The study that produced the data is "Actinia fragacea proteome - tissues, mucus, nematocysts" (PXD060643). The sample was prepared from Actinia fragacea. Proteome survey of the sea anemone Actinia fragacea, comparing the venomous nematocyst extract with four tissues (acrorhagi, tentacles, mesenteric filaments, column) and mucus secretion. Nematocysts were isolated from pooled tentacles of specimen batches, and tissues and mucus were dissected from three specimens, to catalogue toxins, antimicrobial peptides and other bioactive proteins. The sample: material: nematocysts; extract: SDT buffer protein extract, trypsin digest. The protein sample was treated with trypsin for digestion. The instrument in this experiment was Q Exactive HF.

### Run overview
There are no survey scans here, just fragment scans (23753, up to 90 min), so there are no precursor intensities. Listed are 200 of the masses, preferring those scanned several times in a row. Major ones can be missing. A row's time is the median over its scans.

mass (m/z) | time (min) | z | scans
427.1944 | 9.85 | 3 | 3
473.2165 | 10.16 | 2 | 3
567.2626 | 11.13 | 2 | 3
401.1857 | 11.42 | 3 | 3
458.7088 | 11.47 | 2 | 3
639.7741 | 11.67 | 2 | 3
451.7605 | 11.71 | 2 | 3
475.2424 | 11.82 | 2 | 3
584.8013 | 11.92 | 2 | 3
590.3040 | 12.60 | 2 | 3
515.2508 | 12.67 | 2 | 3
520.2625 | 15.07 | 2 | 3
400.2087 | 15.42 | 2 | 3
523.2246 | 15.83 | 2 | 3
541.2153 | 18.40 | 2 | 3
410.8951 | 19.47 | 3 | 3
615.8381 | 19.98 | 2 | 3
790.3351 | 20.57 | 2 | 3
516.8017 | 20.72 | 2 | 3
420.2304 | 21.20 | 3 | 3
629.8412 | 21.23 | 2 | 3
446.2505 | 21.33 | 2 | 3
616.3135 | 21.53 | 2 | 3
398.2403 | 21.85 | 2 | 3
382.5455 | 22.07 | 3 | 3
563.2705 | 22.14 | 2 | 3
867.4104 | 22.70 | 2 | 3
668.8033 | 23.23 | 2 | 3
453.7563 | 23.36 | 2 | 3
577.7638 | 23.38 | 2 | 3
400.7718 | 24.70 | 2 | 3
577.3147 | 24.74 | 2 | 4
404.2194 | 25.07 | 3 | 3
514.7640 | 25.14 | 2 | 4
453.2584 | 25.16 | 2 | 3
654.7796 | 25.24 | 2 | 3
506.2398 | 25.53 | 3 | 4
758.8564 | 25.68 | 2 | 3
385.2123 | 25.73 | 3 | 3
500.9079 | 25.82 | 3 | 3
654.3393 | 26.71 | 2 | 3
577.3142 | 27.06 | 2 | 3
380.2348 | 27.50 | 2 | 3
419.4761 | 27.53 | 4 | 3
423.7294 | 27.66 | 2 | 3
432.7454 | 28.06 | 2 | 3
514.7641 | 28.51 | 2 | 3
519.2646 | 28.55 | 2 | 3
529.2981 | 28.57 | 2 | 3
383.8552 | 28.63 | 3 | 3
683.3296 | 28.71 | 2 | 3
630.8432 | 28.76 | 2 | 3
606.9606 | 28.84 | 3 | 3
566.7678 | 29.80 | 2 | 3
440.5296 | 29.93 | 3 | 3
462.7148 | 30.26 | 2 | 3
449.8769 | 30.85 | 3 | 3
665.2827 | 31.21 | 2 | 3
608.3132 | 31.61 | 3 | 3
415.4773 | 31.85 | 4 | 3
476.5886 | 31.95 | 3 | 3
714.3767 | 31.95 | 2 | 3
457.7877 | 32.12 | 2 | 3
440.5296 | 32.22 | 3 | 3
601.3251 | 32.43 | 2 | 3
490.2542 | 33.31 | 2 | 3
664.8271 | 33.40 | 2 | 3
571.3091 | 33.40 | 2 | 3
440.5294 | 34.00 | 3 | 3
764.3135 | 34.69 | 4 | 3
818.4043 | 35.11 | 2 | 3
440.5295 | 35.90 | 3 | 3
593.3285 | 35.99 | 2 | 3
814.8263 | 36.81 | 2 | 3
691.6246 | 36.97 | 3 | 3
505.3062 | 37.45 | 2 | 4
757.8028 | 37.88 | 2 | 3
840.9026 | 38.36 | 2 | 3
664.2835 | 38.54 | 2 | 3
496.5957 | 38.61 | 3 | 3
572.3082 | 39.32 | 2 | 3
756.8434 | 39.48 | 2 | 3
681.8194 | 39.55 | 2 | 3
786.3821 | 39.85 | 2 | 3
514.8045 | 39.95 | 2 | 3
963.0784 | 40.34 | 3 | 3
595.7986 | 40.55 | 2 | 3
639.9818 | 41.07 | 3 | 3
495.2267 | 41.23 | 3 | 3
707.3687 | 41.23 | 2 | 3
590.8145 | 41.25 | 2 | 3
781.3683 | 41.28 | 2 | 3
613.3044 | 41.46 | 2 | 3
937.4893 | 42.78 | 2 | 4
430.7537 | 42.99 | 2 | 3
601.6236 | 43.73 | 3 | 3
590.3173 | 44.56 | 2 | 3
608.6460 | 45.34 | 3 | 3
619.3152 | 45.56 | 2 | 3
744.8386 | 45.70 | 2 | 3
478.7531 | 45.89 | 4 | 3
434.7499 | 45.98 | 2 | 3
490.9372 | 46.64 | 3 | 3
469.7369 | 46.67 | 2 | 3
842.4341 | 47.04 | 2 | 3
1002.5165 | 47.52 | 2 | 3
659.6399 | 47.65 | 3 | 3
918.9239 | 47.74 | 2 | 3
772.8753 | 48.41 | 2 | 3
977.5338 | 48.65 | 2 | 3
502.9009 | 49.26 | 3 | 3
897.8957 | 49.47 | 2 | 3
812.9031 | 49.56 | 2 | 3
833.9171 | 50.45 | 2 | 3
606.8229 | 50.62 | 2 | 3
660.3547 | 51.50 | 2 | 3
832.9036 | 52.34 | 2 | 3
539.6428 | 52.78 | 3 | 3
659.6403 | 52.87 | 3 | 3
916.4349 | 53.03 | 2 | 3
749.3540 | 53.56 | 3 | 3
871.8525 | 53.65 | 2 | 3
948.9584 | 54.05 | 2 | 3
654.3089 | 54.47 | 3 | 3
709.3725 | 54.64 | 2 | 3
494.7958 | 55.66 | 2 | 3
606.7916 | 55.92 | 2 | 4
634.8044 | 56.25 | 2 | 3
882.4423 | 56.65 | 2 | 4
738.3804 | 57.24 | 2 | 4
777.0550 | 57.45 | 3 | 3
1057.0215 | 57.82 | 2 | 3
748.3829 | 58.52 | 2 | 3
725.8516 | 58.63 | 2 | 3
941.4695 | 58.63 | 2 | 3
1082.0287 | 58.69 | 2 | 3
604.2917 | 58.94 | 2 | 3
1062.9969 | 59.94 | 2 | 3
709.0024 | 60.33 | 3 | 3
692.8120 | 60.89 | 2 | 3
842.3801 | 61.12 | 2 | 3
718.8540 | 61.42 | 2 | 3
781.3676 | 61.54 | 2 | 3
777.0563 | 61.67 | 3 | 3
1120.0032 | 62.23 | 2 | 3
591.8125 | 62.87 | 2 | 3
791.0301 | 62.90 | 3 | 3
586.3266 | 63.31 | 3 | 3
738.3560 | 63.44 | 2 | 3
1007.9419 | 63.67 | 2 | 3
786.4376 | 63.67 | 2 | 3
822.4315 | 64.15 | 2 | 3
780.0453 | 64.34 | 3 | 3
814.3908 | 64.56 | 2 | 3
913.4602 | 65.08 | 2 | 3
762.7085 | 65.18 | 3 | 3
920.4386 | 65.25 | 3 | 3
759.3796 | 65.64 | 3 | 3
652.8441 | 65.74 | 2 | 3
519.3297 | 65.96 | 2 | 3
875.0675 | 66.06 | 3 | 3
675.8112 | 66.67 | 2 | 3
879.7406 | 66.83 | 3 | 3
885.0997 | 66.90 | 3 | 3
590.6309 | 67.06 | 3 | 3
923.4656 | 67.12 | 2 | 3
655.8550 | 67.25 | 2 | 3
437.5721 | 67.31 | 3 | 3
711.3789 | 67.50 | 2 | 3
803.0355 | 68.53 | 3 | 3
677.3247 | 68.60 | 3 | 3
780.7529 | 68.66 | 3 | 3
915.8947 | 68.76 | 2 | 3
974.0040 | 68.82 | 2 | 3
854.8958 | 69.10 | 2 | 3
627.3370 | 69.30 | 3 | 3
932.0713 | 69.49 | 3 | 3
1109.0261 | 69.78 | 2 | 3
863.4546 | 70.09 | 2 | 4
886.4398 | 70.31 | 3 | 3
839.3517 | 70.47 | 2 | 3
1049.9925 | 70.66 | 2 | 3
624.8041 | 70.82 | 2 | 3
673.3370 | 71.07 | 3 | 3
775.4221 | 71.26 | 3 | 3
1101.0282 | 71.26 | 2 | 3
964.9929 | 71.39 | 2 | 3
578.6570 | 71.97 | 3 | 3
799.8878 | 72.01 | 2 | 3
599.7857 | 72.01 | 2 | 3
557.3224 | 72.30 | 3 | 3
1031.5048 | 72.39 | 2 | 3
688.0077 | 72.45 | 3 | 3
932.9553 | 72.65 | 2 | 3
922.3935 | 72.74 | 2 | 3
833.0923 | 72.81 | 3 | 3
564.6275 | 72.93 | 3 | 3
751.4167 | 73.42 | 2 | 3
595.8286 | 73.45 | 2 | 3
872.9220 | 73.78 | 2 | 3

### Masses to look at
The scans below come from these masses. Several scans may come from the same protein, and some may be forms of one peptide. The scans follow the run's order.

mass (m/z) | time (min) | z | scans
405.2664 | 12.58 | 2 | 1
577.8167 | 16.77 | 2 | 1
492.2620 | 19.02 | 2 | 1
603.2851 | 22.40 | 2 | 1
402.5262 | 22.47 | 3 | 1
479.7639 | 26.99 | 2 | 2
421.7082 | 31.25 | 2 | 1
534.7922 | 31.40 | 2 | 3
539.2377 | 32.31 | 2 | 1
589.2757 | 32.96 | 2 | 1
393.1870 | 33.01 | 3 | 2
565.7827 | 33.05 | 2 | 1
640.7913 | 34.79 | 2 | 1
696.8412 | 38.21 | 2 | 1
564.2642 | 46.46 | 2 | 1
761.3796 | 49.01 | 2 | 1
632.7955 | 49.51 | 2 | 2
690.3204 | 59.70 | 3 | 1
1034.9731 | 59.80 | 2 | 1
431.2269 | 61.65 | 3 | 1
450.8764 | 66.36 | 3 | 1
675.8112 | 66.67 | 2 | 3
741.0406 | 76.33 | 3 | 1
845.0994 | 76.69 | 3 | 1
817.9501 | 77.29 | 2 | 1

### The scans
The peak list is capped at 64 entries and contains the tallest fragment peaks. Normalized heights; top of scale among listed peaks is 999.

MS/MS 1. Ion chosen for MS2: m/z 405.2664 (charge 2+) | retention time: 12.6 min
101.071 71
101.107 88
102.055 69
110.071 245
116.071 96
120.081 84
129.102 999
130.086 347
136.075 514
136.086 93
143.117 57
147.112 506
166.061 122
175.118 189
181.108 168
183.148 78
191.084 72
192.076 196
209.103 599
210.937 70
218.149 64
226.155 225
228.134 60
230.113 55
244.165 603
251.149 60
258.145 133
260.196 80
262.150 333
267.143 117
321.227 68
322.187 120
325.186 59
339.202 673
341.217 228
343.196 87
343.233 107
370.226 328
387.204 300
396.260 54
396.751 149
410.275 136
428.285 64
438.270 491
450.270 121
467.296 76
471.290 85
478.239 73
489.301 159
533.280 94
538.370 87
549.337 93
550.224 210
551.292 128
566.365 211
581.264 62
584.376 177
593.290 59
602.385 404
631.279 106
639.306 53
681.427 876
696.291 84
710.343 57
Peak labels: immonium Q = 101.071, a1 = 101.107, y1-18 = 129.102, y1-17 = 130.086, y1 = 147.112, b2 = 226.155, y2 = 244.165, b3-18 = 321.227, internal-QVP = 325.186, internal-PLQ = 339.202, y6^2+ = 341.217, y3 = 343.233, parent-18^2+ = 396.260, parent-17^2+ = 396.751, internal-PLQV = 438.270, b4-17 = 450.270, b4 = 467.296, y4 = 471.290, a5 = 538.370, b5-17 = 549.337, b5 = 566.365, y5 = 584.376, y6 = 681.427
Candidate sequences:
1) KPLQVPK (prob. 0.99)
From: Nascent polypeptide-associated complex subunit alpha, muscle-specific form-like isoform X1 (LOC116289450, A0A6P8H9N4, Actinia tenebrosa)

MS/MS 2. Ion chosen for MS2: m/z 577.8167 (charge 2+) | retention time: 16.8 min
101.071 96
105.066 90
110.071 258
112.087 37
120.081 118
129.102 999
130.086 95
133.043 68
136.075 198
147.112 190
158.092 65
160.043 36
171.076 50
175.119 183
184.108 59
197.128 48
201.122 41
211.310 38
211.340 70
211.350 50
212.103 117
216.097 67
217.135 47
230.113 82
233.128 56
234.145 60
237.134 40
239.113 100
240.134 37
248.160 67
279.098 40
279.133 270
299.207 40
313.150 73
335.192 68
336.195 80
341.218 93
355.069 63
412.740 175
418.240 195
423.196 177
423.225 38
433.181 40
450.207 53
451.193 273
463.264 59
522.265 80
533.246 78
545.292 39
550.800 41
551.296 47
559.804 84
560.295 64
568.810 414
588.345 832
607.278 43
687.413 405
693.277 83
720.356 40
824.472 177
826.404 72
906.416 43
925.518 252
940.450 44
Peak labels: a1 = 101.071, immonium H = 110.071, immonium R-17 = 112.087, y1-17 = 158.092, y1 = 175.119, b2-18 = 212.103, b2 = 230.113, internal-HV = 237.134, internal-TH = 239.113, b3-18 = 313.150, y8^2+ = 412.740, y4 = 418.240, b4-18 = 450.207, b4-17 = 451.193, y9^2+ = 463.264, parent-18^2+ = 568.810, y6 = 588.345, b6-17 = 607.278, y7 = 687.413, y8 = 824.472, y9 = 925.518
Candidate sequences:
1) QTTHVGIGVSR (prob. 0.99)
From: Nascent polypeptide-associated complex subunit alpha, muscle-specific form-like isoform X1 (LOC116289450, A0A6P8H9N4, Actinia tenebrosa)

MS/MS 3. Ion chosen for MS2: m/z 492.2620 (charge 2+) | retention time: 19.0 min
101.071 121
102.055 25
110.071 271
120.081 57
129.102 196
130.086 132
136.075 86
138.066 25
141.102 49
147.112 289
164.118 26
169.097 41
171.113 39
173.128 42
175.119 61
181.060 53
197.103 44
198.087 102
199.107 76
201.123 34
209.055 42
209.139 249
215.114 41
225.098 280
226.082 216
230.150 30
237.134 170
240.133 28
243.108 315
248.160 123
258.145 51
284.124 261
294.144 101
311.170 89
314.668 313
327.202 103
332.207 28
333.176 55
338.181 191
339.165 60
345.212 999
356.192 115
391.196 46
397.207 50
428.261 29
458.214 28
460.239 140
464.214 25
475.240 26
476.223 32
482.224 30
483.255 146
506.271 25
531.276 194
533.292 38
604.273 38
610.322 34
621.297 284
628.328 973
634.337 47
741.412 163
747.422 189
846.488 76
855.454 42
Peak labels: a1 = 101.071, y1-18 = 129.102, y1-17 = 130.086, internal-PA-28 = 141.102, y1 = 147.112, internal-PA = 169.097, internal-PT-28 = 171.113, internal-PT = 199.107, a2 = 215.114, b2-18 = 225.098, b2-17 = 226.082, y2-18 = 230.150, b2 = 243.108, y2 = 248.160, internal-PAD = 284.124, y6^2+ = 314.668, y3-18 = 327.202, b3-18 = 338.181, b3-17 = 339.165, y3 = 345.212, b3 = 356.192, internal-LPAD = 397.207, y4 = 460.239, internal-PADPT = 482.224, parent-18^2+ = 483.255, b5-18 = 506.271, y5 = 531.276, y6-18 = 610.322, b6-18 = 621.297, y6 = 628.328, y7 = 741.412, y8 = 855.454
Candidate sequences:
1) QNLPADPTK (prob. 0.99)
From: Nascent polypeptide-associated complex subunit alpha, muscle-specific form-like isoform X1 (LOC116289450, A0A6P8H9N4, Actinia tenebrosa)

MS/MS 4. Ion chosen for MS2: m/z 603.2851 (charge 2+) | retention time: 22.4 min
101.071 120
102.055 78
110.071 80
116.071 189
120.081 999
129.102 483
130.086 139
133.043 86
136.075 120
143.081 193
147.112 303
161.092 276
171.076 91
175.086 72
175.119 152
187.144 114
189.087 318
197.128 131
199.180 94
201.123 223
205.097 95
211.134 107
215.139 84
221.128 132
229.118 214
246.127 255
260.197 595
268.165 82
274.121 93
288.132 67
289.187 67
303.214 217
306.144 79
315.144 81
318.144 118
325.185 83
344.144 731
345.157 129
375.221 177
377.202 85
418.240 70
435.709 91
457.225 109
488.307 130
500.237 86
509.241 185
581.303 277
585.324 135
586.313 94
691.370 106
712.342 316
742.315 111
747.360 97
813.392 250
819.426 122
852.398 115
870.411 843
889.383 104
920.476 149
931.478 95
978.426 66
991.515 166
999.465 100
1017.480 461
Peak labels: immonium F = 120.081, y1-18 = 129.102, y1-17 = 130.086, immonium Y = 136.075, y1 = 147.112, a2 = 161.092, b2-18 = 171.076, b2 = 189.087, internal-FG = 205.097, internal-TFG-18 = 288.132, y2 = 303.214, internal-TFG = 306.144, b3-18 = 318.144, y3 = 418.240, y7^2+ = 435.709, y8-18^2+ = 500.237, y8^2+ = 509.241, y4 = 581.303, y5 = 712.342, y6 = 813.392, y7-18 = 852.398, y7 = 870.411, y8-18 = 999.465, y8 = 1017.480
Candidate sequences:
1) STFGTMYDRK (prob. 0.99)
From: Nascent polypeptide-associated complex subunit alpha, muscle-specific form-like isoform X1 (LOC116289450, A0A6P8H9N4, Actinia tenebrosa)

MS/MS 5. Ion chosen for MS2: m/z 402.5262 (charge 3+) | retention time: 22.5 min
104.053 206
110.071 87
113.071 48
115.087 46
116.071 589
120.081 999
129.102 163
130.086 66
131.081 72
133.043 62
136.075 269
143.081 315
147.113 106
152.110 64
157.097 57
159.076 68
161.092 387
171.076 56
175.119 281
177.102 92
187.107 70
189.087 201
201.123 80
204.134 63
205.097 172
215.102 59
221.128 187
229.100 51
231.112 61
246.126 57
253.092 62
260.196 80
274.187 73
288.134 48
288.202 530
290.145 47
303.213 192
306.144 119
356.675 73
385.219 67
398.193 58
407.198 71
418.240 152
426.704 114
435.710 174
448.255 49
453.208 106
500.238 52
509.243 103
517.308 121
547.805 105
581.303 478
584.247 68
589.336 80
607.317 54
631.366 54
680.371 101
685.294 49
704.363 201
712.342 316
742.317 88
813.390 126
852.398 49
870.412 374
Same neutral mass as scan 4, in a different charge state and at about the same time. Shared peaks include scan 4's y2, y3, y4, y5, y6, y7, y7^2+ and y8^2+.
Peak labels: immonium M = 104.053, immonium F = 120.081, y1-18 = 129.102, y1-17 = 130.086, internal-GT-28 = 131.081, immonium Y = 136.075, y1 = 147.113, y2^2+ = 152.110, internal-GT = 159.076, a2 = 161.092, b2-18 = 171.076, internal-FG-28 = 177.102, b2 = 189.087, internal-FG = 205.097, internal-TFG-18 = 288.134, y2 = 303.213, internal-TFG = 306.144, y5^2+ = 356.675, y6-18^2+ = 398.193, y6^2+ = 407.198, y3 = 418.240, y7-18^2+ = 426.704, y7^2+ = 435.710, y8-18^2+ = 500.238, y8^2+ = 509.243, y4 = 581.303, y5 = 712.342, y6 = 813.390, y7-18 = 852.398, y7 = 870.412
Candidate sequences:
1) STFGTMYDRK (prob. 0.99)
From: Nascent polypeptide-associated complex subunit alpha, muscle-specific form-like isoform X1 (LOC116289450, A0A6P8H9N4, Actinia tenebrosa)

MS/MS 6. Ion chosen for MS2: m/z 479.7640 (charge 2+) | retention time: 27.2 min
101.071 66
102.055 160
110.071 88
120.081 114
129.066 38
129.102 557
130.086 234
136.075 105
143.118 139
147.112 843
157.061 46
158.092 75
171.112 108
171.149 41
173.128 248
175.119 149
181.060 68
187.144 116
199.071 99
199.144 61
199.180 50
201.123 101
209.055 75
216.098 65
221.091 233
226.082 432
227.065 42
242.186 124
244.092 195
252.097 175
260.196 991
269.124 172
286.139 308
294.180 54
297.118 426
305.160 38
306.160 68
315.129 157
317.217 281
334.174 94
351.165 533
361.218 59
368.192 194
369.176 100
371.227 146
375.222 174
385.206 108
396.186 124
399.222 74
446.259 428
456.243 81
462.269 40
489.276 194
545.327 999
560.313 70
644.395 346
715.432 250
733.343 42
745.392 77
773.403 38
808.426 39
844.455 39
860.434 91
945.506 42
Peak labels: a1 = 102.055, y1-18 = 129.102, y1-17 = 130.086, internal-AV-28 = 143.118, y1 = 147.112, internal-AV = 171.112, internal-VV-28 = 171.149, internal-VV = 199.144, a2 = 216.098, b2-18 = 226.082, b2-17 = 227.065, y2-18 = 242.186, b2 = 244.092, y2 = 260.196, internal-VAD = 286.139, b3-18 = 297.118, b3 = 315.129, y3 = 375.222, internal-VVAD = 385.206, b4-18 = 396.186, internal-VADI = 399.222, y4 = 446.259, y5 = 545.327, y6 = 644.395, y7 = 715.432
Candidate sequences:
1) ENAVVADIK (prob. 0.99)
From: Nascent polypeptide-associated complex subunit alpha, muscle-specific form-like isoform X1 (LOC116289450, A0A6P8H9N4, Actinia tenebrosa)

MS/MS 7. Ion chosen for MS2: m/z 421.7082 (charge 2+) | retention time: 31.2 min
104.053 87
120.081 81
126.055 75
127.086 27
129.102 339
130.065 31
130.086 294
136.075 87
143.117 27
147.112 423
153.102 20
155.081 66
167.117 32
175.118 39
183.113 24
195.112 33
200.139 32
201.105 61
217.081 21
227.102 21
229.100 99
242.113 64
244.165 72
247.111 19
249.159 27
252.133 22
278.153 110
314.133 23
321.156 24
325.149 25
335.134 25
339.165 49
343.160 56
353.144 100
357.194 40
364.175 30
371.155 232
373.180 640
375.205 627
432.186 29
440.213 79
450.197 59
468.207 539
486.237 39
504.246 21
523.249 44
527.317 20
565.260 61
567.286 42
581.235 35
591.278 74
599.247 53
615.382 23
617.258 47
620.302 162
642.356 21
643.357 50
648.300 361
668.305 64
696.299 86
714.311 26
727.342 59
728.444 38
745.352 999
Peak labels: immonium M = 104.053, internal-PG-28 = 127.086, y1-18 = 129.102, y1-17 = 130.086, y1 = 147.112, internal-PG = 155.081, a2 = 167.117, b2 = 195.112, internal-PM-28 = 201.105, internal-SE = 217.081, internal-EP = 227.102, internal-PM = 229.100, internal-PGS = 242.113, b3 = 252.133, y2 = 278.153, internal-SEP = 314.133, b4-18 = 321.156, b4 = 339.165, y3-18 = 357.194, y7-18^2+ = 364.175, internal-PGSE = 371.155, y7^2+ = 373.180, y3 = 375.205, a5 = 440.213, b5-18 = 450.197, b5 = 468.207, y4-18 = 486.237, y4 = 504.246, b6 = 565.260, y5 = 591.278, internal-PGSEPM = 599.247, y6 = 648.300, a7 = 668.305, b7 = 696.299, y7-18 = 727.342, y7 = 745.352
Candidate sequences:
1) PPGSEPMK (prob. 0.99)
From: Nascent polypeptide-associated complex subunit alpha, muscle-specific form-like isoform X1 (LOC116289450, A0A6P8H9N4, Actinia tenebrosa)

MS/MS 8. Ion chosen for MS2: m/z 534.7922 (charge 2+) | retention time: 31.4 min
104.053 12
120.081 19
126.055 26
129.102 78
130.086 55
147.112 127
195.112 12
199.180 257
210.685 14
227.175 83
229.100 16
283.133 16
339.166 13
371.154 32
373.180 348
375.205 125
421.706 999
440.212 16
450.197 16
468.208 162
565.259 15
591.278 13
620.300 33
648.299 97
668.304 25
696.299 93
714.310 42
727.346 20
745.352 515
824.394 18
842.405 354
Against scan 7, this peptide measures about 226.17 Da heavier. The peaks in common include that scan's y1, y3, y5, y6, y7 and y7^2+.
Peak labels: immonium M = 104.053, y1-18 = 129.102, y1-17 = 130.086, y1 = 147.112, internal-PP = 195.112, a2 = 199.180, b2 = 227.175, internal-PM = 229.100, internal-PPGS = 339.166, internal-PGSE = 371.154, y7^2+ = 373.180, y3 = 375.205, y8^2+ = 421.706, internal-PPGSE = 468.208, internal-PPGSEP = 565.259, y5 = 591.278, y6 = 648.299, y7-18 = 727.346, y7 = 745.352, y8-18 = 824.394, y8 = 842.405
Candidate sequences:
1) LLPPGSEPMK (prob. 0.99)
From: Nascent polypeptide-associated complex subunit alpha, muscle-specific form-like isoform X1 (LOC116289450, A0A6P8H9N4, Actinia tenebrosa)

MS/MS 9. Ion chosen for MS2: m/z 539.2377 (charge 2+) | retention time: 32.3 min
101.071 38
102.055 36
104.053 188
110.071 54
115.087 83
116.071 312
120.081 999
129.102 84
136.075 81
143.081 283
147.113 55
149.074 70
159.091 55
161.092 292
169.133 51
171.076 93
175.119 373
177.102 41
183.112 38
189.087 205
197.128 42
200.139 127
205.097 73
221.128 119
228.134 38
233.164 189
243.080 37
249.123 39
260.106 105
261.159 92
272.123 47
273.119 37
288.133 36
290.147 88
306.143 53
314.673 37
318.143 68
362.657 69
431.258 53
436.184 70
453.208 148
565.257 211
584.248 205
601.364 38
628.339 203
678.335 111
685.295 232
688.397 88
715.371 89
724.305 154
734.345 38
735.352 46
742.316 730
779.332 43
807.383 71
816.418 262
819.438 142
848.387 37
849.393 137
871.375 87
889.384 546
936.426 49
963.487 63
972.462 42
Relative to scan 4, this peptide measures about 128.09 Da lighter. Recurring here: scan 4's b2. Moved by the same mass: scan 4's y2 to 175.119 (y1 here), y3 to 290.147 (y2 here), y4 to 453.208 (y3 here), y5 to 584.248 (y4 here), y6 to 685.295 (y5 here).
Peak labels: immonium M = 104.053, immonium F = 120.081, immonium Y = 136.075, a2 = 161.092, b2-18 = 171.076, y1 = 175.119, internal-FG-28 = 177.102, b2 = 189.087, internal-FG = 205.097, internal-TF-28 = 221.128, internal-TF = 249.123, y2-17 = 273.119, internal-TFG-18 = 288.133, y2 = 290.147, internal-TFG = 306.143, b3-18 = 318.143, y6-18^2+ = 362.657, y3-17 = 436.184, y3 = 453.208, y4 = 584.248, y5 = 685.295, y6-18 = 724.305, y6 = 742.316, y7-18 = 871.375, y7 = 889.384
Candidate sequences:
1) STFGTMYDR (prob. 0.99)
From: Nascent polypeptide-associated complex subunit alpha, muscle-specific form-like isoform X1 (LOC116289450, A0A6P8H9N4, Actinia tenebrosa)

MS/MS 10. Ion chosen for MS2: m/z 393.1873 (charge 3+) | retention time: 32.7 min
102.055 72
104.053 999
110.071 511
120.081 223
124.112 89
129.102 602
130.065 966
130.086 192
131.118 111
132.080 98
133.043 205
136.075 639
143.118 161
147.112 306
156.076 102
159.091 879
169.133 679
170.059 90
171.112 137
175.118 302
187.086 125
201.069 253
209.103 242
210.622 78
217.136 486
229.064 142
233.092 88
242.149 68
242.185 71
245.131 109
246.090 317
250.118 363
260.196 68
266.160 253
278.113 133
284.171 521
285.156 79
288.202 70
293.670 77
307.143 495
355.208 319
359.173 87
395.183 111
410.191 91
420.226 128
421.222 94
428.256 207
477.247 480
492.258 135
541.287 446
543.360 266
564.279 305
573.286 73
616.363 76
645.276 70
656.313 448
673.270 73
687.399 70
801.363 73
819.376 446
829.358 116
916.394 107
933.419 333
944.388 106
Peak labels: immonium M = 104.053, immonium H = 110.071, y1-18 = 129.102, y1-17 = 130.086, immonium Y = 136.075, y1 = 147.112, immonium W = 159.091, internal-AH = 209.103, a2 = 217.136, b2 = 245.131, internal-MN = 246.090, internal-NY-28 = 250.118, y2-18 = 266.160, internal-NY = 278.113, y2 = 284.171, y3 = 355.208, b3 = 359.173, internal-WAH = 395.183, y6^2+ = 410.191, y4 = 541.287, y5 = 656.313, y6-18 = 801.363, y6 = 819.376, y7-17 = 916.394, y7 = 933.419
Candidate sequences:
1) IMNYDWAHK (prob. 0.99)
From: Nascent polypeptide-associated complex subunit alpha, muscle-specific form-like isoform X1 (LOC116289450, A0A6P8H9N4, Actinia tenebrosa)

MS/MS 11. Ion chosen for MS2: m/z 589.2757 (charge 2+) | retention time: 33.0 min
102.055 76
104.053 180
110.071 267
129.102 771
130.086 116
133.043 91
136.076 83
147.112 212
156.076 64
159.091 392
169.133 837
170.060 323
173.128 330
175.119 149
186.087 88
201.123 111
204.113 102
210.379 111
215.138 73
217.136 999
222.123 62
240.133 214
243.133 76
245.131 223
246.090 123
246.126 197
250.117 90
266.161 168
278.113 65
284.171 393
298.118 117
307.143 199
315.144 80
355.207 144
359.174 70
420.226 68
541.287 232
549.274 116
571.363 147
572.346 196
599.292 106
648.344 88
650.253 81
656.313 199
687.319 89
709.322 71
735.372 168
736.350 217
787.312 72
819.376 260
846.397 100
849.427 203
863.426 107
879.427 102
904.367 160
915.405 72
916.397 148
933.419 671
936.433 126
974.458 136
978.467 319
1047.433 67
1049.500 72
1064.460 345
Same neutral mass as scan 10, in a different charge state and at about the same time. Recurring here: that scan's b3, y1, y2, y3, y4, y5, y6 and y7.
Peak labels: immonium M = 104.053, immonium H = 110.071, y1-18 = 129.102, y1-17 = 130.086, immonium Y = 136.076, y1 = 147.112, immonium W = 159.091, a2 = 217.136, b2 = 245.131, internal-MN = 246.090, internal-NY-28 = 250.117, y2-18 = 266.161, internal-NY = 278.113, y2 = 284.171, y3 = 355.207, b3 = 359.174, y4 = 541.287, y5 = 656.313, y6 = 819.376, y7-18 = 915.405, y7-17 = 916.397, y7 = 933.419, y8-17 = 1047.433, y8 = 1064.460
Candidate sequences:
1) IMNYDWAHK (prob. 0.99)
From: Nascent polypeptide-associated complex subunit alpha, muscle-specific form-like isoform X1 (LOC116289450, A0A6P8H9N4, Actinia tenebrosa)

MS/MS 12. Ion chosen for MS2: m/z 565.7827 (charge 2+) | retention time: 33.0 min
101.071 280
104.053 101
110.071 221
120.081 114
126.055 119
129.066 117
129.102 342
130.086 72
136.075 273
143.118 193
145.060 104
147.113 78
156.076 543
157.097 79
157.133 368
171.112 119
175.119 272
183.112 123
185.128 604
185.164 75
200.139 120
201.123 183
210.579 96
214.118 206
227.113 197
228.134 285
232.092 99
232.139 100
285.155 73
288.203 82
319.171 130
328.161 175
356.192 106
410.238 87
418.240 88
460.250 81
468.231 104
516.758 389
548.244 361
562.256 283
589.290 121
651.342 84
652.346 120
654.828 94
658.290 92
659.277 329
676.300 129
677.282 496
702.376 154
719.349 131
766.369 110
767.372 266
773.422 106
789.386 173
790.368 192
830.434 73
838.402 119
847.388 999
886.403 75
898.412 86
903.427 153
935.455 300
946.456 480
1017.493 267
Peak labels: a2 = 101.071, immonium H = 110.071, b2 = 129.066, immonium Y = 136.075, y1 = 156.076, a3 = 200.139, y2 = 227.113, b3 = 228.134, internal-AVN = 285.155, y3 = 328.161, internal-NLQ = 356.192, y5 = 548.244, y6-18 = 658.290, y6-17 = 659.277, y6 = 676.300, y7 = 789.386, y8-17 = 886.403, y8 = 903.427
Candidate sequences:
1) GAVNLQGYTAH (prob. 0.99)
From: Nascent polypeptide-associated complex subunit alpha, muscle-specific form-like isoform X1 (LOC116289450, A0A6P8H9N4, Actinia tenebrosa)

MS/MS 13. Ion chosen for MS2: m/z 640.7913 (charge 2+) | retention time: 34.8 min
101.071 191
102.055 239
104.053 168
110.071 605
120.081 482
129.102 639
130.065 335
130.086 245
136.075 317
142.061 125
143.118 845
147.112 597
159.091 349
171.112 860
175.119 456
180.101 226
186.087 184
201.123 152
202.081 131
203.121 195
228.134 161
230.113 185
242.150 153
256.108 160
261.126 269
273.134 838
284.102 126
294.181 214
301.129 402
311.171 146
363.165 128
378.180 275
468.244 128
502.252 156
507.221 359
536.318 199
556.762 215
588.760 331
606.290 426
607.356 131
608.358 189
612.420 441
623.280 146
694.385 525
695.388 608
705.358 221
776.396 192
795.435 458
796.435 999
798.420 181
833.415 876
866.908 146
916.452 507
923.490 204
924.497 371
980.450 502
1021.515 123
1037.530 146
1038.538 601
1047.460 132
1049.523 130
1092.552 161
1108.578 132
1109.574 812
Peak labels: immonium E = 102.055, immonium M = 104.053, y1-18 = 129.102, y1-17 = 130.086, y1 = 147.112, immonium W = 159.091, y2-17 = 201.123, internal-GAV = 228.134, a2 = 273.134, b2-17 = 284.102, b2 = 301.129, y3 = 378.180, y4 = 507.221, y5 = 606.290, y6 = 705.358, y7 = 776.396, y8 = 833.415, y9-64 = 916.452, y9 = 980.450
Candidate sequences:
1) NWM[Oxidation]GAVVEC[Carbamidomethyl]AK (prob. 0.99)
From: Nascent polypeptide-associated complex subunit alpha, muscle-specific form-like isoform X1 (LOC116289450, A0A6P8H9N4, Actinia tenebrosa)

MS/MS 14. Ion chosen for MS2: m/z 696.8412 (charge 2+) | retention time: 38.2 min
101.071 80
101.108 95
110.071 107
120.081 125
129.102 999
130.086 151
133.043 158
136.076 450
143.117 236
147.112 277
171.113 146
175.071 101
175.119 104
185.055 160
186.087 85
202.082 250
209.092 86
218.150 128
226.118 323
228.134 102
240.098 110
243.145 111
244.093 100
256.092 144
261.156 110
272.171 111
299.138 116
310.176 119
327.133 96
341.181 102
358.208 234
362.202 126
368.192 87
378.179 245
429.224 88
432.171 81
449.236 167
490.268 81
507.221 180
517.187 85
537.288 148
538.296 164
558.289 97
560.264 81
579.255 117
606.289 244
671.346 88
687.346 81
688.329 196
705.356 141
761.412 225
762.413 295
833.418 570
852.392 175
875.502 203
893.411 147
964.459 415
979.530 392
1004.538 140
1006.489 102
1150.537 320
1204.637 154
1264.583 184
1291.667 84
Against scan 13, the neutral mass is about 112.10 Da heavier. The peaks in common include scan 13's y1, y3, y4, y5, y6 and y8.
Peak labels: a1 = 101.108, y1-18 = 129.102, y1-17 = 130.086, immonium C(cam) = 133.043, y1 = 147.112, y2 = 218.150, b2-17 = 226.118, internal-GAV = 228.134, b2 = 243.145, y3 = 378.179, b3 = 429.224, internal-NWM = 432.171, y4 = 507.221, b4 = 560.264, y5 = 606.289, y6-18 = 687.346, b6 = 688.329, y6 = 705.356, y8 = 833.418, y9 = 964.459, y10 = 1150.537, y11 = 1264.583
Candidate sequences:
1) KNWMGAVVEC[Carbamidomethyl]AK (prob. 0.99)
From: Nascent polypeptide-associated complex subunit alpha, muscle-specific form-like isoform X1 (LOC116289450, A0A6P8H9N4, Actinia tenebrosa)

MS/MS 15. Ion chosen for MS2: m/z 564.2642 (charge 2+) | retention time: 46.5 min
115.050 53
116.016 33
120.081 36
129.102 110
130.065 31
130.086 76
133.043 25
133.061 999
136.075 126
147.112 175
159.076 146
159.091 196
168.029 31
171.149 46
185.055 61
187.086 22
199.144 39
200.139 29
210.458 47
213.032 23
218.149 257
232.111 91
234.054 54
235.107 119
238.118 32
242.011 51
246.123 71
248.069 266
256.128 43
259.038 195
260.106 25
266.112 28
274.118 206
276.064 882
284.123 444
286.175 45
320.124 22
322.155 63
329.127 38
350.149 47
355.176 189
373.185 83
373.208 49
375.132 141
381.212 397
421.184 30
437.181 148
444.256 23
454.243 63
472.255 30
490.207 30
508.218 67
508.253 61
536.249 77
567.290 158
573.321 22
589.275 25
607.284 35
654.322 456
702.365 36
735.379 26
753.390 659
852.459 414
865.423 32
Peak labels: y1-18 = 129.102, y1-17 = 130.086, immonium C(cam) = 133.043, immonium Y = 136.075, y1 = 147.112, immonium W = 159.091, internal-VV-28 = 171.149, internal-VV = 199.144, y2-18 = 200.139, y2 = 218.149, internal-C[Carbamidomethyl]V-28 = 232.111, internal-YA = 235.107, internal-SW-28 = 246.123, a2 = 248.069, internal-C[Carbamidomethyl]V = 260.106, internal-SW = 274.118, b2 = 276.064, internal-VVS = 286.175, internal-WY-28 = 322.155, internal-WY = 350.149, internal-VSW-18 = 355.176, internal-VSW = 373.185, b3 = 375.132, y3 = 381.212, internal-WYA = 421.184, internal-SWY = 437.181, internal-VVSW = 472.255, internal-SWYA = 508.218, internal-VSWY = 536.249, y4 = 567.290, y5 = 654.322, y6-18 = 735.379, y6 = 753.390, y7 = 852.459
Candidate sequences:
1) DC[Carbamidomethyl]VVSWYAK (prob. 0.99)
From: Nascent polypeptide-associated complex subunit alpha, muscle-specific form-like isoform X1 (LOC116289450, A0A6P8H9N4, Actinia tenebrosa)

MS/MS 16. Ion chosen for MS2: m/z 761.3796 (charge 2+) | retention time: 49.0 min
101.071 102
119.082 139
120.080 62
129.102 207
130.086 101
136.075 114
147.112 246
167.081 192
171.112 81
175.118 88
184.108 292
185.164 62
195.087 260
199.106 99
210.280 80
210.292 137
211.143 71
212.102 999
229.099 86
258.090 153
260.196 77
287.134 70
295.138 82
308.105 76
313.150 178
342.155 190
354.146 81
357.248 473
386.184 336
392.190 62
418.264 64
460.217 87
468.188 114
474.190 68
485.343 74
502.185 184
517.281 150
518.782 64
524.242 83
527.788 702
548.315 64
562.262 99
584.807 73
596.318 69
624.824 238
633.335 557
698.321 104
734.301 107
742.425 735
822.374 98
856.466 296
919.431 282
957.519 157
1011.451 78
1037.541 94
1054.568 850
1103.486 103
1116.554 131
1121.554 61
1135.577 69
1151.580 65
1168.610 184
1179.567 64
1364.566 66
Peak labels: y1-18 = 129.102, y1-17 = 130.086, y1 = 147.112, internal-PT-28 = 171.112, internal-PN-28 = 184.108, internal-PT = 199.106, internal-LP = 211.143, internal-PN = 212.102, a2 = 229.099, internal-PC[Carbamidomethyl] = 258.090, y2 = 260.196, internal-NPT-18 = 295.138, internal-NPT = 313.150, b3 = 354.146, y3 = 357.248, internal-PC[Carbamidomethyl]K = 386.184, b4 = 468.188, y4 = 485.343, y9-18^2+ = 518.782, internal-PNPTN = 524.242, y9^2+ = 527.788, y10^2+ = 584.807, internal-PC[Carbamidomethyl]KPL = 596.318, y11-17^2+ = 624.824, y11^2+ = 633.335, y6 = 742.425, y7 = 856.466, y8 = 957.519, y9-17 = 1037.541, y9 = 1054.568, y10-17 = 1151.580, y10 = 1168.610
Candidate sequences:
1) C[Pyro-carbamidomethyl]LPNPTNPC[Carbamidomethyl]KPLK (prob. 0.75)
2) something unlisted (prob. 0.25)
From: Nascent polypeptide-associated complex subunit alpha, muscle-specific form-like isoform X1 (LOC116289450, A0A6P8H9N4, Actinia tenebrosa), if the peptide is right

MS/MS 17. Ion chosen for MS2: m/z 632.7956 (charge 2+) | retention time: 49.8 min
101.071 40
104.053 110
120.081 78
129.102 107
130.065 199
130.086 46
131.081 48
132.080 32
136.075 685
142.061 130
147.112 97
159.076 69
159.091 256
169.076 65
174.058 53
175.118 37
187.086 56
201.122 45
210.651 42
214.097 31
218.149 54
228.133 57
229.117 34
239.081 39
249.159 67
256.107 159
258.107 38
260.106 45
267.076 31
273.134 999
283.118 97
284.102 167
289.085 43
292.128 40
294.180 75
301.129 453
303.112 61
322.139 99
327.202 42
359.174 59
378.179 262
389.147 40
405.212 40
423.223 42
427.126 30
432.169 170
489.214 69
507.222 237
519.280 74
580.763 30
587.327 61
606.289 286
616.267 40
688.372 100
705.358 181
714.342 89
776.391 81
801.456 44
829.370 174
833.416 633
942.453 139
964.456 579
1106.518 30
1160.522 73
Relative to scan 13, the neutral mass is about 15.99 Da lighter. The peaks in common include that scan's b2, y1, y3, y4, y5, y6, y7 and y8. Moved by the same mass: that scan's y9 to 964.456.
Peak labels: immonium M = 104.053, y1-18 = 129.102, y1-17 = 130.086, y1 = 147.112, immonium W = 159.091, y2-17 = 201.122, y2 = 218.149, internal-GAV = 228.133, internal-VE = 229.117, internal-MGA = 260.106, a2 = 273.134, b2-18 = 283.118, b2-17 = 284.102, b2 = 301.129, internal-GAVV = 327.202, internal-MGAV = 359.174, y3 = 378.179, internal-VEC[Carbamidomethyl] = 389.147, b3 = 432.169, y4-18 = 489.214, y4 = 507.222, y5 = 606.289, y6 = 705.358, y7 = 776.391, y8 = 833.416, y9 = 964.456
Candidate sequences:
1) NWMGAVVEC[Carbamidomethyl]AK (prob. 0.99)
From: Nascent polypeptide-associated complex subunit alpha, muscle-specific form-like isoform X1 (LOC116289450, A0A6P8H9N4, Actinia tenebrosa)

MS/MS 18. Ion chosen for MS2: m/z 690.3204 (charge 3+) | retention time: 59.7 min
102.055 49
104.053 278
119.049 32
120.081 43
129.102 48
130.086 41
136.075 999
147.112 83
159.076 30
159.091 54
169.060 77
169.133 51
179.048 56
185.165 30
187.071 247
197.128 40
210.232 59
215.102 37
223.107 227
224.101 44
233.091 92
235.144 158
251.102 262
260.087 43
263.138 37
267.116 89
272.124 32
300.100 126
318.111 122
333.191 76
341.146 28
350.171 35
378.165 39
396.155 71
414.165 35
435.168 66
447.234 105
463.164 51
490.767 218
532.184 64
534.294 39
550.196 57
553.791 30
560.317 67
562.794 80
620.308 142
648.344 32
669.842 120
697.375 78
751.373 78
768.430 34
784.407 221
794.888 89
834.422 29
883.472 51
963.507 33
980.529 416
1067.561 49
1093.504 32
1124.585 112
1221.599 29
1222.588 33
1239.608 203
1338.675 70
Peak labels: a1 = 102.055, immonium M = 104.053, y1-18 = 129.102, y1-17 = 130.086, immonium Y = 136.075, y1 = 147.112, a2 = 159.076, immonium W = 159.091, b2-18 = 169.060, internal-PV-28 = 169.133, b2 = 187.071, internal-PV = 197.128, internal-VD = 215.102, internal-YS-28 = 223.107, internal-YS-18 = 233.091, internal-YV-28 = 235.144, internal-YS = 251.102, internal-DGS = 260.087, internal-YV = 263.138, internal-VDG = 272.124, b3-18 = 300.100, b3 = 318.111, y2 = 333.191, internal-SYV = 350.171, internal-YVD = 378.165, internal-YSY-18 = 396.155, internal-YSY = 414.165, y3 = 447.234, b4-18 = 463.164, y8^2+ = 490.767, b5-18 = 550.196, y10-18^2+ = 553.791, y4 = 560.317, y10^2+ = 562.794, y11^2+ = 620.308, internal-PVSHLN = 648.344, y12^2+ = 669.842, y5 = 697.375, y13^2+ = 751.373, y6 = 784.407, y14^2+ = 794.888, y7 = 883.472, y8-17 = 963.507, y8 = 980.529, y9 = 1067.561, y10 = 1124.585, y11-18 = 1221.599, y11-17 = 1222.588, y11 = 1239.608, y12 = 1338.675
Candidate sequences:
1) EGMYSYVDGSPVSHLNWK (prob. 0.99)
From: Nascent polypeptide-associated complex subunit alpha, muscle-specific form-like isoform X1 (LOC116289450, A0A6P8H9N4, Actinia tenebrosa)

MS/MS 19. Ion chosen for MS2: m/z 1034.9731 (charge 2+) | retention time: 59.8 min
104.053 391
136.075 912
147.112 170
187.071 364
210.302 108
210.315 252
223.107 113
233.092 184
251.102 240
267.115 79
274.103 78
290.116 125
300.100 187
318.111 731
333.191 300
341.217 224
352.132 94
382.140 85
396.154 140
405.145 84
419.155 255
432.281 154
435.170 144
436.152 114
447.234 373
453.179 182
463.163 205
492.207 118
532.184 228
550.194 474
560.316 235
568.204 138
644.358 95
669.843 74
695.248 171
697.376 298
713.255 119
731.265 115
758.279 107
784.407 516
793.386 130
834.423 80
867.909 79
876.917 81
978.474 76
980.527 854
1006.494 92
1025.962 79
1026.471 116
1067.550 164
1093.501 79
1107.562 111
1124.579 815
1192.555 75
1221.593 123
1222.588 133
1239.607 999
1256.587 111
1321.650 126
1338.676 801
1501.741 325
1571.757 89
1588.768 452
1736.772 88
Same neutral mass as scan 18, at another charge and at about the same time. Shared peaks include scan 18's y5, y6, y8, y9, y10, y11, y12 and y12^2+.
Peak labels: immonium M = 104.053, immonium Y = 136.075, y1 = 147.112, b2 = 187.071, internal-YS-28 = 223.107, internal-YS-18 = 233.092, internal-YS = 251.102, a3 = 290.116, b3-18 = 300.100, b3 = 318.111, y2 = 333.191, internal-GMY = 352.132, internal-MYS = 382.140, y3 = 447.234, b4-18 = 463.163, b5-18 = 550.194, y4 = 560.316, b5 = 568.204, y12^2+ = 669.843, y5 = 697.376, b6-18 = 713.255, b6 = 731.265, y6 = 784.407, y15-17^2+ = 867.909, y8 = 980.527, parent-18^2+ = 1025.962, parent-18^2+ iso1 = 1026.471, y9 = 1067.550, y10-17 = 1107.562, y10 = 1124.579, y11-18 = 1221.593, y11-17 = 1222.588, y11 = 1239.607, y12-17 = 1321.650, y12 = 1338.676, y13 = 1501.741, y14-17 = 1571.757, y14 = 1588.768
Candidate sequences:
1) EGMYSYVDGSPVSHLNWK (prob. 0.99)
From: Nascent polypeptide-associated complex subunit alpha, muscle-specific form-like isoform X1 (LOC116289450, A0A6P8H9N4, Actinia tenebrosa)

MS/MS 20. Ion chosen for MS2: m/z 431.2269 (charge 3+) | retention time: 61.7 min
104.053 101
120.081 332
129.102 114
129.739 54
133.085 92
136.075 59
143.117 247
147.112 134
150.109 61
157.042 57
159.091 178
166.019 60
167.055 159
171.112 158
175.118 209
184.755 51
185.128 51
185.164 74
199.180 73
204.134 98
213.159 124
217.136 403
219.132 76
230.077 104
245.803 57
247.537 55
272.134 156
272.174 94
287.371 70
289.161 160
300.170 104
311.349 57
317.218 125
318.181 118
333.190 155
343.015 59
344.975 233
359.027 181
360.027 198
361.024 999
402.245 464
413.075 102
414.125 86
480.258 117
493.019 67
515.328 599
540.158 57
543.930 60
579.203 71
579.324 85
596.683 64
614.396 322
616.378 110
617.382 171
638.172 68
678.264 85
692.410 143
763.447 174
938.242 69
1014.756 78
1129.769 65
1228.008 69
Peak labels: immonium F = 120.081, y1 = 175.118, b2 = 230.077, y2-17 = 272.134, y2 = 289.161, y3 = 402.245, b4-18 = 414.125, y4 = 515.328, b5 = 579.203, y5 = 614.396, b6 = 678.264
Candidate sequences:
1) DNSDFVVLINR (prob. 0.99)
From: Nascent polypeptide-associated complex subunit alpha, muscle-specific form-like isoform X1 (LOC116289450, A0A6P8H9N4, Actinia tenebrosa)
Probably co-isolated: VALVFWK (2+, m/z 431.76): y1 = 147.112, b2 = 171.112, y2 = 333.190, y3 = 480.258, y4 = 579.324, y5 = 692.410, y6 = 763.447

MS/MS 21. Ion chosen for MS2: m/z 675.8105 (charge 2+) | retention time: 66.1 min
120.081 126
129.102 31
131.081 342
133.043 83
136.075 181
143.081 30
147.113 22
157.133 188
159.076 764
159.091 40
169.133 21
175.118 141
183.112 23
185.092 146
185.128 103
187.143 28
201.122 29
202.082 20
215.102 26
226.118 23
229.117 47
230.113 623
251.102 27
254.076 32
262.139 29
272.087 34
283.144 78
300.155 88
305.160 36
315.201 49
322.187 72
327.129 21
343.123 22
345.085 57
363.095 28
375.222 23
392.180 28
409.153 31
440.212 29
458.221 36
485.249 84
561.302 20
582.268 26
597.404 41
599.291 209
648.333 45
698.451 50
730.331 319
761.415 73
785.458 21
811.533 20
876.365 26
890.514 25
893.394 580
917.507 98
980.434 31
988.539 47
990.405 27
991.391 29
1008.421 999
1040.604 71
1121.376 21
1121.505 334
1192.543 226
Peak labels: immonium F = 120.081, a2 = 131.081, immonium Y = 136.075, internal-AA = 143.081, internal-AL-28 = 157.133, b2 = 159.076, y1 = 175.118, internal-AL = 185.128, internal-LD-28 = 201.122, internal-LD = 229.117, b3 = 230.113, internal-ALD = 300.155, y2-17 = 305.160, y2 = 322.187, internal-LDY = 392.180, internal-YMN = 409.153, b5-18 = 440.212, b5 = 458.221, y3 = 485.249, y4-17 = 582.268, y4 = 599.291, y5 = 730.331, y6-17 = 876.365, y6 = 893.394, y7-18 = 990.405, y7-17 = 991.391, y7 = 1008.421, y8 = 1121.505, y9 = 1192.543
Candidate sequences:
1) SAALDYMNYFR (prob. 0.99)
From: Nascent polypeptide-associated complex subunit alpha, muscle-specific form-like isoform X1 (LOC116289450, A0A6P8H9N4, Actinia tenebrosa)
Probably co-isolated: FYNDLTPILVR (2+, m/z 675.88): y5 = 597.404, y6 = 698.451, y7 = 811.533, y9 = 1040.604

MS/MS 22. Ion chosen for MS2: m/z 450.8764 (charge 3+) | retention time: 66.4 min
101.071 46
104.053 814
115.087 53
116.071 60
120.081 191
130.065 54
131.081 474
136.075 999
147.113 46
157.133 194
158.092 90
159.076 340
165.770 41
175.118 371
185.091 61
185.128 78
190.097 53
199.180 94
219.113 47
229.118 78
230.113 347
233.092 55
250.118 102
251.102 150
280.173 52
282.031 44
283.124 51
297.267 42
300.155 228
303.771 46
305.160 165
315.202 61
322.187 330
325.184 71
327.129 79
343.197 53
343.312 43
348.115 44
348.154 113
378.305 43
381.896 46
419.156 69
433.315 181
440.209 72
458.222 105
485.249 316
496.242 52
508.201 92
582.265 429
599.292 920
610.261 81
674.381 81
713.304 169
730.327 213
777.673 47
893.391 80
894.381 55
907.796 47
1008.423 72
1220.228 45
The same neutral mass as scan 21, in a different charge state and at about the same time. Recurring here: that scan's b5, y1, y2, y3, y4, y5, y6 and y7.
Peak labels: immonium M = 104.053, immonium F = 120.081, a2 = 131.081, immonium Y = 136.075, internal-AL-28 = 157.133, y1-17 = 158.092, b2 = 159.076, y1 = 175.118, internal-AL = 185.128, internal-LD = 229.118, b3 = 230.113, internal-ALD = 300.155, y2-17 = 305.160, a4 = 315.202, y2 = 322.187, b4-18 = 325.184, b4 = 343.197, b5-18 = 440.209, b5 = 458.222, y3 = 485.249, y4-17 = 582.265, y4 = 599.292, y5-17 = 713.304, y5 = 730.327, y6 = 893.391, y7 = 1008.423
Candidate sequences:
1) SAALDYMNYFR (prob. 0.99)
From: Nascent polypeptide-associated complex subunit alpha, muscle-specific form-like isoform X1 (LOC116289450, A0A6P8H9N4, Actinia tenebrosa)

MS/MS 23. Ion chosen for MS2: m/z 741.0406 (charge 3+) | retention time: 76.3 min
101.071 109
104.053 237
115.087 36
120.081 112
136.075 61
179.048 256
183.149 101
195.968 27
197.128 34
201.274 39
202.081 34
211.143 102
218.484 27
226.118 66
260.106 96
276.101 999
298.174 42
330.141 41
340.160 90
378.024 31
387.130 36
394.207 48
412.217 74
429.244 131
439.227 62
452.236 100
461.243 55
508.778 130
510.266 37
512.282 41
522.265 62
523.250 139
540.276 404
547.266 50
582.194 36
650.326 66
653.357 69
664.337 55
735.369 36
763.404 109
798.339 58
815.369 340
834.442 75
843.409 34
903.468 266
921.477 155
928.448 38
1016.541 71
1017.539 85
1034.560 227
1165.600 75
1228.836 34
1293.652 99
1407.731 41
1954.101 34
Peak labels: immonium Q = 101.071, immonium M = 104.053, y1 = 179.048, internal-IP-28 = 183.149, b2 = 197.128, internal-SN = 202.081, internal-IP = 211.143, internal-PQ = 226.118, internal-MQ = 260.106, y2 = 276.101, internal-PLS = 298.174, internal-SNQ = 330.141, internal-PQN = 340.160, y3-17 = 387.130, internal-PLSN = 412.217, b4 = 439.227, internal-PLSNQ = 540.276, b6 = 650.326, internal-PQNPNL = 664.337, parent-17^3+ = 735.369, b7 = 763.404, y7-17 = 798.339, y7 = 815.369, b8 = 834.442, b9-18 = 903.468, b9 = 921.477, y8 = 928.448, b10-18 = 1016.541, b10-17 = 1017.539, b10 = 1034.560, b11 = 1165.600, b12 = 1293.652
Candidate sequences:
1) VPQNPNLASLMQIPLSNQPC[Carbamidomethyl] (prob. 0.99)
From: Nascent polypeptide-associated complex subunit alpha, muscle-specific form-like isoform X1 (LOC116289450, A0A6P8H9N4, Actinia tenebrosa)

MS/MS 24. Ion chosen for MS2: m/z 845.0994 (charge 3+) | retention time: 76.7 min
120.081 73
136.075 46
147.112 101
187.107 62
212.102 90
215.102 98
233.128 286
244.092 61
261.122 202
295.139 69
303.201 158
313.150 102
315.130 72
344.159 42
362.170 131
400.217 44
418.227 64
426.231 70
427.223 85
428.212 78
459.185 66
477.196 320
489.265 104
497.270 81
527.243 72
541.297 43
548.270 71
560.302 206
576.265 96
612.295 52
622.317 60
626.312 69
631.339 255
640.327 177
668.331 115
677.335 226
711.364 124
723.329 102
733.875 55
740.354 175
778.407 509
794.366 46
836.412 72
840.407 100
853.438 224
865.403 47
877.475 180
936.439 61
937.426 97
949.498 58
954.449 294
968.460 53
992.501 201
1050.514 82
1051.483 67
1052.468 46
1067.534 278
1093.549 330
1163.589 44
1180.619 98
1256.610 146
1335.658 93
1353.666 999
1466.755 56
Peak labels: immonium F = 120.081, immonium Y = 136.075, y1 = 147.112, a2 = 187.107, internal-PN = 212.102, b2 = 215.102, internal-PY-28 = 233.128, internal-EN = 244.092, internal-PY = 261.122, y3 = 303.201, internal-AADG = 315.130, internal-PYT-18 = 344.159, internal-PYT = 362.170, y4-18 = 400.217, y4 = 418.227, internal-PYTD = 477.196, y5 = 489.265, internal-PNALT = 497.270, y6 = 560.302, internal-PYTDV = 576.265, internal-PNALTE = 626.312, y7 = 631.339, y13-18^2+ = 668.331, y13^2+ = 677.335, b7 = 711.364, internal-PYTDVF = 723.329, y14^2+ = 733.875, y8 = 778.407, b8 = 840.407, y9 = 877.475, b9-18 = 936.439, b9-17 = 937.426, b9 = 954.449, y10 = 992.501, b10-17 = 1050.514, b10 = 1067.534, y11 = 1093.549, b11-17 = 1163.589, b11 = 1180.619, y12 = 1256.610, y13-18 = 1335.658, y13 = 1353.666, y14 = 1466.755
Candidate sequences:
1) VN[Deamidated]PNALTENILPYTDVFAAADGVK (prob. 0.85)
2) VNPN[Deamidated]ALTENILPYTDVFAAADGVK (prob. 0.10)
Too few site-determining ions to place the modification firmly.
From: Nascent polypeptide-associated complex subunit alpha, muscle-specific form-like isoform X1 (LOC116289450, A0A6P8H9N4, Actinia tenebrosa)

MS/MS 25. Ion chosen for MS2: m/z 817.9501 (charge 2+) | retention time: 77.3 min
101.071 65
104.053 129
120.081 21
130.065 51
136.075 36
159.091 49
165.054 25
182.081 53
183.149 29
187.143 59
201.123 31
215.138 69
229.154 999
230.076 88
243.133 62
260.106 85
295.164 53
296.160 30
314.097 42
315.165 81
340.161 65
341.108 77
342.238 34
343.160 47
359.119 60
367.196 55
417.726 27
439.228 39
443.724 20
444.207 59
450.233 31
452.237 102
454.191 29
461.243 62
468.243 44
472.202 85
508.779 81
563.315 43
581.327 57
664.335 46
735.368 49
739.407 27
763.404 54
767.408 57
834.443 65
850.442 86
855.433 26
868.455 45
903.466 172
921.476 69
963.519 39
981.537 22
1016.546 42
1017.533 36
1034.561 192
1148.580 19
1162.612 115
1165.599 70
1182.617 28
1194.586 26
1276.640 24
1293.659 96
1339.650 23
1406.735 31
Relative to scan 23, the neutral mass is about 586.21 Da lighter. Recurring here: scan 23's b4, b7, b8, b9, b10, b11 and b12. Moved by the same mass: scan 23's y7 to 229.154 (y2 here), y8 to 342.238 (y3 here).
Peak labels: immonium Q = 101.071, immonium M = 104.053, internal-SL = 201.123, y2 = 229.154, internal-MQ = 260.106, internal-PQN = 340.161, y3 = 342.238, b4 = 439.228, internal-PQNPNL = 664.335, b7 = 763.404, b8 = 834.443, b9-18 = 903.466, b9 = 921.476, b10-18 = 1016.546, b10-17 = 1017.533, b10 = 1034.561, b11-17 = 1148.580, b11 = 1165.599, b12-17 = 1276.640, b12 = 1293.659, b13 = 1406.735
Candidate sequences:
1) VPQNPNLASLMQIPL (prob. 0.99)
From: Nascent polypeptide-associated complex subunit alpha, muscle-specific form-like isoform X1 (LOC116289450, A0A6P8H9N4, Actinia tenebrosa)

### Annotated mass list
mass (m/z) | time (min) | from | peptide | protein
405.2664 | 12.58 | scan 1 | KPLQVPK | Nascent polypeptide-associated complex subunit alpha, muscle-specific form-like isoform X1 (A0A6P8H9N4)
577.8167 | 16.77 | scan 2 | QTTHVGIGVSR | Nascent polypeptide-associated complex subunit alpha, muscle-specific form-like isoform X1 (A0A6P8H9N4)
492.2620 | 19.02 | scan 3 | QNLPADPTK | Nascent polypeptide-associated complex subunit alpha, muscle-specific form-like isoform X1 (A0A6P8H9N4)
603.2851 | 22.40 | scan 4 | STFGTMYDRK | Nascent polypeptide-associated complex subunit alpha, muscle-specific form-like isoform X1 (A0A6P8H9N4)
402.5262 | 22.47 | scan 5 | STFGTMYDRK | Nascent polypeptide-associated complex subunit alpha, muscle-specific form-like isoform X1 (A0A6P8H9N4)
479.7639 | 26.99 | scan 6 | ENAVVADIK | Nascent polypeptide-associated complex subunit alpha, muscle-specific form-like isoform X1 (A0A6P8H9N4)
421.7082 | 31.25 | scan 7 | PPGSEPMK | Nascent polypeptide-associated complex subunit alpha, muscle-specific form-like isoform X1 (A0A6P8H9N4)
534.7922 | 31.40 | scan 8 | LLPPGSEPMK | Nascent polypeptide-associated complex subunit alpha, muscle-specific form-like isoform X1 (A0A6P8H9N4)
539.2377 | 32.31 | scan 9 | STFGTMYDR | Nascent polypeptide-associated complex subunit alpha, muscle-specific form-like isoform X1 (A0A6P8H9N4)
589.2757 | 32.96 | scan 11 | IMNYDWAHK | Nascent polypeptide-associated complex subunit alpha, muscle-specific form-like isoform X1 (A0A6P8H9N4)
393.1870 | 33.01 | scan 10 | IMNYDWAHK | Nascent polypeptide-associated complex subunit alpha, muscle-specific form-like isoform X1 (A0A6P8H9N4)
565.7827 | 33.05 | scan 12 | GAVNLQGYTAH | Nascent polypeptide-associated complex subunit alpha, muscle-specific form-like isoform X1 (A0A6P8H9N4)
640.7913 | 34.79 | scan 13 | NWM[Oxidation]GAVVEC[Carbamidomethyl]AK | Nascent polypeptide-associated complex subunit alpha, muscle-specific form-like isoform X1 (A0A6P8H9N4)
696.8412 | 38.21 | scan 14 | KNWMGAVVEC[Carbamidomethyl]AK | Nascent polypeptide-associated complex subunit alpha, muscle-specific form-like isoform X1 (A0A6P8H9N4)
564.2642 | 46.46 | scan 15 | DC[Carbamidomethyl]VVSWYAK | Nascent polypeptide-associated complex subunit alpha, muscle-specific form-like isoform X1 (A0A6P8H9N4)
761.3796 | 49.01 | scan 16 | C[Pyro-carbamidomethyl]LPNPTNPC[Carbamidomethyl]KPLK (uncertain) | Nascent polypeptide-associated complex subunit alpha, muscle-specific form-like isoform X1 (A0A6P8H9N4), if the peptide is right
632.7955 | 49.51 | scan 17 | NWMGAVVEC[Carbamidomethyl]AK | Nascent polypeptide-associated complex subunit alpha, muscle-specific form-like isoform X1 (A0A6P8H9N4)
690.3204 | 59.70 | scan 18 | EGMYSYVDGSPVSHLNWK | Nascent polypeptide-associated complex subunit alpha, muscle-specific form-like isoform X1 (A0A6P8H9N4)
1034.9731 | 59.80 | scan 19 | EGMYSYVDGSPVSHLNWK | Nascent polypeptide-associated complex subunit alpha, muscle-specific form-like isoform X1 (A0A6P8H9N4)
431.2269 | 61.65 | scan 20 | DNSDFVVLINR | Nascent polypeptide-associated complex subunit alpha, muscle-specific form-like isoform X1 (A0A6P8H9N4)
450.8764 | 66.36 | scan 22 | SAALDYMNYFR | Nascent polypeptide-associated complex subunit alpha, muscle-specific form-like isoform X1 (A0A6P8H9N4)
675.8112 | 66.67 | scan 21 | SAALDYMNYFR | Nascent polypeptide-associated complex subunit alpha, muscle-specific form-like isoform X1 (A0A6P8H9N4)
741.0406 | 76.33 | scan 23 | VPQNPNLASLMQIPLSNQPC[Carbamidomethyl] | Nascent polypeptide-associated complex subunit alpha, muscle-specific form-like isoform X1 (A0A6P8H9N4)
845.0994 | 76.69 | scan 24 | VN[Deamidated]PNALTENILPYTDVFAAADGVK (site uncertain) | Nascent polypeptide-associated complex subunit alpha, muscle-specific form-like isoform X1 (A0A6P8H9N4)
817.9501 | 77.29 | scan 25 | VPQNPNLASLMQIPL | Nascent polypeptide-associated complex subunit alpha, muscle-specific form-like isoform X1 (A0A6P8H9N4)

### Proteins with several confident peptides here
- Scans 1, 2, 3, 4, 5, 6, 7, 8, 9, 10, 11, 12, 13, 14, 15, 17, 18, 19, 20, 21, 22, 23, 24 and 25: 19 peptides of Nascent polypeptide-associated complex subunit alpha, muscle-specific form-like isoform X1 (LOC116289450, A0A6P8H9N4, Actinia tenebrosa). These scans cover residues 95-101, 104-114, 170-187, 192-213, 229-252, 272-292, 322-339, 357-366, 562-570, 598-607, 757-767 and 1197-1216 of its 1243 residues. Scan 16 may belong here too.